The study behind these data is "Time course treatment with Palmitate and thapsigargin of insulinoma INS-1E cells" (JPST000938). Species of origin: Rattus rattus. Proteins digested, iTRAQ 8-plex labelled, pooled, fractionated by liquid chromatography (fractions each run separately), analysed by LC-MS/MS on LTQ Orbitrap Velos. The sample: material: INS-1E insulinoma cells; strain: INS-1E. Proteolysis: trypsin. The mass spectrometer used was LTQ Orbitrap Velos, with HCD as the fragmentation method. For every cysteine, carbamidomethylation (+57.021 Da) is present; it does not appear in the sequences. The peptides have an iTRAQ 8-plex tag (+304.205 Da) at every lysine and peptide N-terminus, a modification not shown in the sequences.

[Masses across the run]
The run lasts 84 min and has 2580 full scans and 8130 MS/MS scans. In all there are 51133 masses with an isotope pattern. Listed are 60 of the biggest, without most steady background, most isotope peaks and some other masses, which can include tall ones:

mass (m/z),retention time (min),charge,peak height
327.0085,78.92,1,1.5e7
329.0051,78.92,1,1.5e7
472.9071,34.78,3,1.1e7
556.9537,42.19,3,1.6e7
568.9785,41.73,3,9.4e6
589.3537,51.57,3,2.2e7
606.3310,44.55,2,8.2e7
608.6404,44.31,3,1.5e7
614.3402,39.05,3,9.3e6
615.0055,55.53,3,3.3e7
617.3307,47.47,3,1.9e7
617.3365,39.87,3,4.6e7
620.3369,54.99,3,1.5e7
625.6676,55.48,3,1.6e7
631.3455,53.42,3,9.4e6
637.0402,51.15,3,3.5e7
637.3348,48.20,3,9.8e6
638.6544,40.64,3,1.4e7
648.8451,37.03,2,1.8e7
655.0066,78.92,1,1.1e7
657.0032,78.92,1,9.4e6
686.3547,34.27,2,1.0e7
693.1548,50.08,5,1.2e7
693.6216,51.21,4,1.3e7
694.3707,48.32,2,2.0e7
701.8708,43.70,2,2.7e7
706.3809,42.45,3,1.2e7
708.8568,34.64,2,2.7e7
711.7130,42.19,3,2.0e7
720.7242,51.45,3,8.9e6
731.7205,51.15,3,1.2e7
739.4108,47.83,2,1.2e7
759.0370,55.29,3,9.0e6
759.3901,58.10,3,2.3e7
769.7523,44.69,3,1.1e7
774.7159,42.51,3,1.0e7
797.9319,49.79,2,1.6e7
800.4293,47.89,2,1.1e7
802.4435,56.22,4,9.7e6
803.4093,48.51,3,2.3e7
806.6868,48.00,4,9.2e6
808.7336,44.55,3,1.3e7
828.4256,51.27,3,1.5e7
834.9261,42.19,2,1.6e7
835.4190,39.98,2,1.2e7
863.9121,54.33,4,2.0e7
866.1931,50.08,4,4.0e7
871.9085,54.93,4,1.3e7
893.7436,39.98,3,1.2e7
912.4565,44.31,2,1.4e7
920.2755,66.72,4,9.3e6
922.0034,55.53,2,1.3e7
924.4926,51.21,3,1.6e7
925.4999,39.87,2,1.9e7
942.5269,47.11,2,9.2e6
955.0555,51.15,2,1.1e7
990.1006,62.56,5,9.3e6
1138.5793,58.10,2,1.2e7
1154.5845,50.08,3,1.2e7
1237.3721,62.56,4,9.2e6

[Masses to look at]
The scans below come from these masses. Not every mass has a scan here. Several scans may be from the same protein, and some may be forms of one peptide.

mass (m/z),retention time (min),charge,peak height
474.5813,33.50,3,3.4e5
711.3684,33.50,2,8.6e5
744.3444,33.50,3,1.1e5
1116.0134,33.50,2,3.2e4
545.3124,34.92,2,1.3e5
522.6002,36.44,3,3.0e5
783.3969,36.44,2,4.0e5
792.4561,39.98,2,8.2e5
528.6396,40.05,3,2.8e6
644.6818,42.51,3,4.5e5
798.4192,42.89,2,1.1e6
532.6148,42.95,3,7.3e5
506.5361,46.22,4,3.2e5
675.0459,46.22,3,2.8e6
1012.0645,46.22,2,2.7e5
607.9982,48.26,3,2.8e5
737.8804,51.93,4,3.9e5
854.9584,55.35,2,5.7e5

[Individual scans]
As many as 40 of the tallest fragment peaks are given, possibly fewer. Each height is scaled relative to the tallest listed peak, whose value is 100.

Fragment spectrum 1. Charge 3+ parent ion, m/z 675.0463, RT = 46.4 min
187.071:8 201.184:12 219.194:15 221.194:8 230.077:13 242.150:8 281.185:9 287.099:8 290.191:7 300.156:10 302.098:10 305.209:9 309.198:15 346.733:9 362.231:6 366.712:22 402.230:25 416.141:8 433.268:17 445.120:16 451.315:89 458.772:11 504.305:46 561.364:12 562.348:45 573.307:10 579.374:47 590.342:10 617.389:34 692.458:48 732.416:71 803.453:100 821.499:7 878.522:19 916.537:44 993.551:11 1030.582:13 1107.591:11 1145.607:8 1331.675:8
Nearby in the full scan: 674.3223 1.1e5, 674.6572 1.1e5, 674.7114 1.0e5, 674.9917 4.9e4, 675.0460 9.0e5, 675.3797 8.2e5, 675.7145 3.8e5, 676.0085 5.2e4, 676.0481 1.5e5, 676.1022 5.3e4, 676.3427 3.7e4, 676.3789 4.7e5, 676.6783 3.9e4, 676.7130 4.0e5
Labelled peaks: {"y1 +K": 451.32, "y2 +Q": 579.37, "y2^2": 290.19, "y3 +L": 692.46, "y3^2": 346.73, "y4 +E": 821.50, "y5 +G": 878.52, "y6 +D": 993.55, "y7 +N": 1107.59, "b1 +G": 362.23, "b2 +A": 433.27, "b3 +A": 504.31, "b4 +I": 617.39, "b5 +D": 732.42, "b6 +A": 803.45, "b7 +L": 916.54, "b8 +N": 1030.58, "b9 +D": 1145.61, "b11 +GE": 1331.68, "y2-H2O": 561.36, "y2-NH3": 562.35, "internal DA": 187.07, "internal ND": 230.08, "internal LQ": 242.15, "internal NDG": 287.10, "internal AID": 300.16, "internal DGE": 302.10, "internal NDGE": 416.14, "intact tag": 305.21}
Sequences that fit: {"GAAIDALNDGELQK": "99%"}

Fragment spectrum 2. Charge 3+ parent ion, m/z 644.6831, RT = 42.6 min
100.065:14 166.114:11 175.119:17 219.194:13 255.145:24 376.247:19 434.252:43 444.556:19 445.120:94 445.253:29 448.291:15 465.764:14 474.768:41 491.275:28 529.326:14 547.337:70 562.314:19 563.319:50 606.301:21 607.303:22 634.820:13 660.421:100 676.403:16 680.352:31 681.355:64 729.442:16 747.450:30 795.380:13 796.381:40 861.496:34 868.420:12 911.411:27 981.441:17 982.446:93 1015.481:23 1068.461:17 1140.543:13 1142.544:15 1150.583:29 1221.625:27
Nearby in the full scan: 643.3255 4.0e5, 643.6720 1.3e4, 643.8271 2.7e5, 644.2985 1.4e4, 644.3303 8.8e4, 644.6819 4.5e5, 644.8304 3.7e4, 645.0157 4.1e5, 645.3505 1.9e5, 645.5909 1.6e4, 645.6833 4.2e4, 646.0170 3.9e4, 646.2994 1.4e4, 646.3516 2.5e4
Labelled peaks: none
Sequences that fit: none found

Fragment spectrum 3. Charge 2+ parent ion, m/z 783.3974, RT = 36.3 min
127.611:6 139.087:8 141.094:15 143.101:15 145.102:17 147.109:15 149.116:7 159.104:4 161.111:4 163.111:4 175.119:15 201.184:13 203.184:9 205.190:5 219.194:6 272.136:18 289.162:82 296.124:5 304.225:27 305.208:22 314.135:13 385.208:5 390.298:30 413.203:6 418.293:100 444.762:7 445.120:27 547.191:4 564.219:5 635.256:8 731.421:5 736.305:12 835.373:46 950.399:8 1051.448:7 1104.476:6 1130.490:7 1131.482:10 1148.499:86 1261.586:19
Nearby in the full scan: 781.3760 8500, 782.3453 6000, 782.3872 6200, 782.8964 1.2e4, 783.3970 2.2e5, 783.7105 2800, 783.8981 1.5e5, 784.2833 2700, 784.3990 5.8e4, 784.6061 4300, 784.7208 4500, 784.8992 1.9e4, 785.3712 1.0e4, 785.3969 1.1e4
Labelled peaks: {"y1 +R": 175.12, "y2 +N": 289.16, "y4 +CD": 564.22, "y5 +A": 635.26, "y6 +T": 736.31, "y7 +V": 835.37, "y8 +D": 950.40, "y9 +T": 1051.45, "y10 +P": 1148.50, "b1 +L": 418.29, "b4 +PTD": 731.42, "y2-NH3": 272.14, "y4-NH3": 547.19, "y10-H2O": 1130.49, "y10-NH3": 1131.48, "a1": 390.30, "internal PTD-H2O": 296.12, "internal PTD": 314.14, "internal PTDV": 413.20, "intact tag": 305.21}
Sequences that fit: {"LPTDVTACDNR": "99%"}

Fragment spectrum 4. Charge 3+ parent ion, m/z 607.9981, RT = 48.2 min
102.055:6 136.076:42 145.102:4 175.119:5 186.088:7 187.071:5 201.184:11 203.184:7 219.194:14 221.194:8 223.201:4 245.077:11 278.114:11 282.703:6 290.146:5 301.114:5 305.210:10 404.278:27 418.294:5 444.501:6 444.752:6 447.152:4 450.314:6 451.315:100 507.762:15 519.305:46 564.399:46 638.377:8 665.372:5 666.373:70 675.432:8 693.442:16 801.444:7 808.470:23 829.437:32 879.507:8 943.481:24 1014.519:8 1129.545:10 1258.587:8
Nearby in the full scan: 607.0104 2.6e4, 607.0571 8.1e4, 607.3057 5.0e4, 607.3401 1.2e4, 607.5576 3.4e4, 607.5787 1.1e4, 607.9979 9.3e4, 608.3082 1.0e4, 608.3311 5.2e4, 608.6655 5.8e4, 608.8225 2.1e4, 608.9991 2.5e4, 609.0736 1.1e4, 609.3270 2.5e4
Labelled peaks: {"y1 +K": 451.32, "y2 +L": 564.40, "y2^2": 282.70, "y3 +E": 693.44, "y4 +D": 808.47, "y5 +A": 879.51, "b1 +V": 404.28, "b2 +D": 519.31, "b3 +F": 666.37, "b4 +Y": 829.44, "b5 +N": 943.48, "b6 +A": 1014.52, "b7 +D": 1129.55, "b8 +E": 1258.59, "y3-H2O": 675.43, "a3": 638.38, "a4": 801.44, "internal NA": 186.09, "internal AD": 187.07, "internal DE": 245.08, "internal YN": 278.11, "internal NAD": 301.11, "imm E": 102.06, "imm Y": 136.08, "intact tag": 305.21}
Sequences that fit: {"VDFYNADELK": "99%"}

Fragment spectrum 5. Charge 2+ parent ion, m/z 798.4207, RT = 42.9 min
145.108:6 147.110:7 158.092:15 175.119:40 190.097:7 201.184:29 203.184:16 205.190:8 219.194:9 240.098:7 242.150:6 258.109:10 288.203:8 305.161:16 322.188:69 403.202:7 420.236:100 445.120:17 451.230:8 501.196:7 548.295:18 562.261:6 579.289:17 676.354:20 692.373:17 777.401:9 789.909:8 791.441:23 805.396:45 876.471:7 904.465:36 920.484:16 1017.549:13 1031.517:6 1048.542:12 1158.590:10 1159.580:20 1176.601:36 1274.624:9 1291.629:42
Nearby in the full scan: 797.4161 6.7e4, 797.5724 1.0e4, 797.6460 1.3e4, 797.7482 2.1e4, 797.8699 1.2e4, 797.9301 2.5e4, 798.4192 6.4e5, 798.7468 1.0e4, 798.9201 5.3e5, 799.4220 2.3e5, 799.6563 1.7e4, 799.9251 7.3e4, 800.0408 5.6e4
Labelled peaks: {"y1 +R": 175.12, "y2 +F": 322.19, "y3 +E": 451.23, "y4 +Q": 579.29, "y5 +I": 692.37, "y6 +V": 791.44, "y7 +E": 920.48, "y8 +Q": 1048.54, "y9 +Q": 1176.60, "b1 +D": 420.24, "b2 +Q": 548.30, "b3 +Q": 676.35, "b4 +E": 805.40, "b5 +V": 904.47, "b6 +I": 1017.55, "y1-NH3": 158.09, "y2-NH3": 305.16, "y4-NH3": 562.26, "y8-NH3": 1031.52, "y9-H2O": 1158.59, "y9-NH3": 1159.58, "a4": 777.40, "a5": 876.47, "parent-NH3^2": 789.91, "internal QE-H2O": 240.10, "internal IQ": 242.15, "internal QE": 258.11}
Sequences that fit: {"DQQEVIQEFR": "99%"}

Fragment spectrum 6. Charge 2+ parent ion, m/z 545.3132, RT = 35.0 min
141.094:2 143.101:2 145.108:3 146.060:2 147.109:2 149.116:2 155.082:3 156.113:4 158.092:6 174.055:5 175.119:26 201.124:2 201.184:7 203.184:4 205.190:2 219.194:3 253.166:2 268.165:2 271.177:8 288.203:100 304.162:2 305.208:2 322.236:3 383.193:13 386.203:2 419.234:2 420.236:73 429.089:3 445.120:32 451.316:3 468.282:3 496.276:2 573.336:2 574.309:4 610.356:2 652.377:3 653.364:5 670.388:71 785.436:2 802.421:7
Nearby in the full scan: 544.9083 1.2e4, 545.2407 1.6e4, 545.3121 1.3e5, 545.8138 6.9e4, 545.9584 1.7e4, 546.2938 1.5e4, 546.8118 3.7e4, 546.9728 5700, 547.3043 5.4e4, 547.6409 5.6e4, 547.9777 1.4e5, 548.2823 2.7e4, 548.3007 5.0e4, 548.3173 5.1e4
Labelled peaks: {"y1 +R": 175.12, "y2 +L": 288.20, "y5 +GLD": 573.34, "y6 +P": 670.39, "b1 +D": 420.24, "b3 +PG": 574.31, "b5 +LD": 802.42, "y1-NH3": 158.09, "y2-NH3": 271.18, "y3-NH3": 386.20, "y6-H2O": 652.38, "y6-NH3": 653.36, "internal PG": 155.08, "internal PGL": 268.17, "internal PGLD": 383.19, "internal PGLDL": 496.28, "intact tag": 305.21}
Sequences that fit: {"DPGLDLR": "99%"}

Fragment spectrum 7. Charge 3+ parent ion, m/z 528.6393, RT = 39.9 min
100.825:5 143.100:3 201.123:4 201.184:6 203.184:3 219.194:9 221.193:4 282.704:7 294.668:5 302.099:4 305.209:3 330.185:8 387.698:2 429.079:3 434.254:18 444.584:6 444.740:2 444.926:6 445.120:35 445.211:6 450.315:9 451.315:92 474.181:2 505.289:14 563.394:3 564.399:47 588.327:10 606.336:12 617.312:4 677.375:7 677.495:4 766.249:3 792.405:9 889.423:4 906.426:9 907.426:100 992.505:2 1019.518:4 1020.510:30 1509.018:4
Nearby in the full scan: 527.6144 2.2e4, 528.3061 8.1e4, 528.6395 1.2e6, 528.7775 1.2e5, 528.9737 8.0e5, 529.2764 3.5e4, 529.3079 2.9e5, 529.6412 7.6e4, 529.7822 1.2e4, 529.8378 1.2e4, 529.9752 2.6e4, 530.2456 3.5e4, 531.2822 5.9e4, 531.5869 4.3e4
Labelled peaks: {"y1 +K": 451.32, "y2 +I": 564.40, "y2^2": 282.70, "b1 +E": 434.25, "b2 +A": 505.29, "b3 +T": 606.34, "b4 +A": 677.38, "b5 +D": 792.41, "b6 +D": 907.43, "b7 +L": 1020.51, "b3-H2O": 588.33, "b6-H2O": 889.42, "a7": 992.51, "internal ADD": 302.10, "intact tag": 305.21}
Sequences that fit: {"EATADDLIK": "99%"}

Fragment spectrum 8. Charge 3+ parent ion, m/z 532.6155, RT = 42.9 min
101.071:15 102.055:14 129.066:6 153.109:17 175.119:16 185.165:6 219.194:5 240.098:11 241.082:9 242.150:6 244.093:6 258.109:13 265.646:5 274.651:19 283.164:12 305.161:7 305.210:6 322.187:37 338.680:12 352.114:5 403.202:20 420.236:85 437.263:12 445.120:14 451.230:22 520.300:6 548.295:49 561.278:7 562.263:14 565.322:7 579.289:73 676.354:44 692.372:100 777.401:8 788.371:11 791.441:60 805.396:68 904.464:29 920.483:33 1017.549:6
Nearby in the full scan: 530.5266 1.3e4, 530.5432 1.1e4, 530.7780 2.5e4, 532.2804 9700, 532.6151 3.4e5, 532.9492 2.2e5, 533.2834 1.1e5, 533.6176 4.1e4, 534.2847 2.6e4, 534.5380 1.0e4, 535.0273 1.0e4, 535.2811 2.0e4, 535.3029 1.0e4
Same neutral mass as scan 5, at another charge and at about the same time. Shared peaks include that scan's b6, y1, y2, y3, y4, y5, y6 and y7.
Labelled peaks: {"y1 +R": 175.12, "y2 +F": 322.19, "y3 +E": 451.23, "y4 +Q": 579.29, "y5 +I": 692.37, "y6 +V": 791.44, "y7 +E": 920.48, "b1 +D": 420.24, "b2 +Q": 548.30, "b3 +Q": 676.35, "b4 +E": 805.40, "b5 +V": 904.46, "b6 +I": 1017.55, "y2-NH3": 305.16, "y4-H2O": 561.28, "y4-NH3": 562.26, "b4-NH3": 788.37, "a2": 520.30, "a4": 777.40, "internal QE-H2O": 240.10, "internal IQ": 242.15, "internal QE": 258.11, "imm Q": 101.07, "imm E": 102.06, "intact tag": 305.21}
Sequences that fit: {"DQQEVIQEFR": "99%"}

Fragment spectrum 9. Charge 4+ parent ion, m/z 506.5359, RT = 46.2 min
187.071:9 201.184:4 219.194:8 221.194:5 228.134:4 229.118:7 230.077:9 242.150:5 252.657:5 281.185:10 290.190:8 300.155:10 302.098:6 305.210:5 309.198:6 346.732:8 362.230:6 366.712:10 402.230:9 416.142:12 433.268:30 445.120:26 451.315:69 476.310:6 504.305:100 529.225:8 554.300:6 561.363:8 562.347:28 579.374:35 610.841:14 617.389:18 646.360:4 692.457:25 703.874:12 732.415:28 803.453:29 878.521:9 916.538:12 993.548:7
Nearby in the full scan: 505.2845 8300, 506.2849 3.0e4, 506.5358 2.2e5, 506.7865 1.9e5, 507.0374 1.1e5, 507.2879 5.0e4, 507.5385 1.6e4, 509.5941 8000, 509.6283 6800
Same neutral mass as scan 1, in a different charge state and at about the same time. The peaks in common include scan 1's b7, y1, y2, y2^2, y3, y3^2, y5 and y6.
Labelled peaks: {"y1 +K": 451.32, "y2 +Q": 579.37, "y2^2": 290.19, "y3 +L": 692.46, "y3^2": 346.73, "y5 +GE": 878.52, "y6 +D": 993.55, "y7^2 +N": 554.30, "y8^2 +L": 610.84, "y9^2 +A": 646.36, "y10^2 +D": 703.87, "b1 +G": 362.23, "b2 +A": 433.27, "b3 +A": 504.31, "b4 +I": 617.39, "b5 +D": 732.42, "b6 +A": 803.45, "b7 +L": 916.54, "y2-H2O": 561.36, "y2-NH3": 562.35, "a3": 476.31, "internal DA": 187.07, "internal LN": 228.13, "internal ID": 229.12, "internal ND": 230.08, "internal LQ": 242.15, "internal AID": 300.16, "internal DGE": 302.10, "internal NDGE": 416.14, "intact tag": 305.21}
Sequences that fit: {"GAAIDALNDGELQK": "99%"}

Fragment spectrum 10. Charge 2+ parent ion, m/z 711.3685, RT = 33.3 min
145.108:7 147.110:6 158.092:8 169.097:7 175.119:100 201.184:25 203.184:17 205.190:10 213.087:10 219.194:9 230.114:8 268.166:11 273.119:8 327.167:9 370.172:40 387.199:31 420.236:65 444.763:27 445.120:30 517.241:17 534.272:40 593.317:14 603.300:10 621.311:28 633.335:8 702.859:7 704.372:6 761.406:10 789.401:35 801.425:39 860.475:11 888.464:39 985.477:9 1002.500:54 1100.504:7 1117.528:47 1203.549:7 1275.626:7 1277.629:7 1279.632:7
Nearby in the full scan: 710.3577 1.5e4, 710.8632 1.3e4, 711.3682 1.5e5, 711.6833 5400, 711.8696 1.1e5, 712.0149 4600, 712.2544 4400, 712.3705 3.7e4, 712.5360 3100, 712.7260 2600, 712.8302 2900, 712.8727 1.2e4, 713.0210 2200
Labelled peaks: {"y1 +R": 175.12, "y3 +PD": 387.20, "y5 +VF": 633.34, "y6 +A": 704.37, "y7 +P": 801.43, "y9 +NS": 1002.50, "b1 +D": 420.24, "b2 +N": 534.27, "b3 +S": 621.31, "b5 +PA": 789.40, "b6 +V": 888.46, "y1-NH3": 158.09, "y2-NH3": 273.12, "y3-NH3": 370.17, "y9-NH3": 985.48, "b3-H2O": 603.30, "a3": 593.32, "a5": 761.41, "a6": 860.48, "parent-NH3^2": 702.86, "internal PA": 169.10, "internal PD": 213.09, "internal PAV": 268.17}
Sequences that fit: {"DNSPAVFPDR": "99%"}

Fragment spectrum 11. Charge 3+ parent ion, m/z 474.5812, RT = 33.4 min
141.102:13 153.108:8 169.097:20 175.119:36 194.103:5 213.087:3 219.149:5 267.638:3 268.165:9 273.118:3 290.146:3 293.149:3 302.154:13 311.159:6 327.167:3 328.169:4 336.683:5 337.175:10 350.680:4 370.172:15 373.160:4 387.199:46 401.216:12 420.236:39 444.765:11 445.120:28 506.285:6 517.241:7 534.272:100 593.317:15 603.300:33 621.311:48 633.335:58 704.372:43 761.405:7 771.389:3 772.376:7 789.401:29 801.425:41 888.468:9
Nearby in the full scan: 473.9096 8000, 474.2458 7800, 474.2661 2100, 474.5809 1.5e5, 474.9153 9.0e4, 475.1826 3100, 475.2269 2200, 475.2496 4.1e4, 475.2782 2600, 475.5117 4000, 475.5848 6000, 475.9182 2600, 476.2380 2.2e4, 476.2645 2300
Same neutral mass as scan 10, at another charge and at about the same time. The peaks in common include scan 10's b3, b5, b6, y1, y3, y5, y6 and y7.
Labelled peaks: {"y1 +R": 175.12, "y2 +D": 290.15, "y3 +P": 387.20, "y3^2": 194.10, "y4^2 +F": 267.64, "y5 +V": 633.34, "y6 +A": 704.37, "y7 +P": 801.43, "y7^2": 401.22, "b1 +D": 420.24, "b3 +NS": 621.31, "b5 +PA": 789.40, "b6 +V": 888.47, "y2-NH3": 273.12, "y3-NH3": 370.17, "b3-H2O": 603.30, "b5-H2O": 771.39, "b5-NH3": 772.38, "a2": 506.29, "a3": 593.32, "a5": 761.41, "internal PA-CO": 141.10, "internal PA": 169.10, "internal PD": 213.09, "internal PAV": 268.17}
Sequences that fit: {"DNSPAVFPDR": "99%"}

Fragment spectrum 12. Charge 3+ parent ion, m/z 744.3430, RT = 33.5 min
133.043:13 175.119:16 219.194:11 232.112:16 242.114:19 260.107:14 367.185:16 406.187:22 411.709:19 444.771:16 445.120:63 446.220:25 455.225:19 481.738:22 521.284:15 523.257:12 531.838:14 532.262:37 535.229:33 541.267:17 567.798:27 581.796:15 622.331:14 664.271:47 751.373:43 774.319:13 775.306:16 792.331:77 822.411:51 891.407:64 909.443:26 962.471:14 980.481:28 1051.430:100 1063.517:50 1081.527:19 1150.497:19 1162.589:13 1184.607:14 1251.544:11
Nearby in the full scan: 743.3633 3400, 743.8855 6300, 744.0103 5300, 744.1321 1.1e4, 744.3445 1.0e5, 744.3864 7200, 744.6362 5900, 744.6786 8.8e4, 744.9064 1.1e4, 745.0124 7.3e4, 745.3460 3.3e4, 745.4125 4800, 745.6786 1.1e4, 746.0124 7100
Labelled peaks: {"y1 +R": 175.12, "y3 +CA": 406.19, "y4 +E": 535.23, "y5 +E": 664.27, "y6 +Q": 792.33, "y7 +V": 891.41, "y8 +C": 1051.43, "y9 +V": 1150.50, "y10 +T": 1251.54, "b2 +SE": 521.28, "b3 +T": 622.33, "b4 +E": 751.37, "b5 +A": 822.41, "b6 +S": 909.44, "b7 +A": 980.48, "b8 +T": 1081.53, "y6-H2O": 774.32, "y6-NH3": 775.31, "b7-H2O": 962.47, "b8-H2O": 1063.52, "b9-H2O": 1162.59, "internal VC-CO": 232.11, "internal VC": 260.11, "imm C(cam)": 133.04}
Sequences that fit: {"SETEASATVCVQEECAR": "99%"}

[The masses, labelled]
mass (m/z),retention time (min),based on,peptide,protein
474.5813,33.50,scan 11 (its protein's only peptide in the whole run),DNSPAVFPDR,Ctdp1 (rests on one peptide)
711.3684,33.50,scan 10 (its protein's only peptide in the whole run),DNSPAVFPDR,Ctdp1 (rests on one peptide)
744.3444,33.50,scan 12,SETEASATVCVQEECAR,Akap9
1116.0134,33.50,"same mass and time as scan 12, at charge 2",SETEASATVCVQEECAR,Akap9
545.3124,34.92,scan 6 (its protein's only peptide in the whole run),DPGLDLR,Ester hydrolase C11orf54 homolog (Q5U2Q3) (rests on one peptide)
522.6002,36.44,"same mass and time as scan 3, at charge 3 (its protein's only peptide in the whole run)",LPTDVTACDNR,Nudcd1 (rests on one peptide)
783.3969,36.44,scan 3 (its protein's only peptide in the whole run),LPTDVTACDNR,Nudcd1 (rests on one peptide)
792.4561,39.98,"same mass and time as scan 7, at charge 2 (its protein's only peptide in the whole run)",EATADDLIK,Ddb1 (rests on one peptide)
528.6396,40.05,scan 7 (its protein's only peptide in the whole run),EATADDLIK,Ddb1 (rests on one peptide)
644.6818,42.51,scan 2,unassigned,-
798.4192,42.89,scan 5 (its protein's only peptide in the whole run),DQQEVIQEFR,Dhx58 (rests on one peptide)
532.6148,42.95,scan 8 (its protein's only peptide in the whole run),DQQEVIQEFR,Dhx58 (rests on one peptide)
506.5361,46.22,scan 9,GAAIDALNDGELQK,St13
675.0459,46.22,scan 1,GAAIDALNDGELQK,St13
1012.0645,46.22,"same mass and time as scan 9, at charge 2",GAAIDALNDGELQK,St13
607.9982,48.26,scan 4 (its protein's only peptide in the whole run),VDFYNADELK,Large1 (rests on one peptide)
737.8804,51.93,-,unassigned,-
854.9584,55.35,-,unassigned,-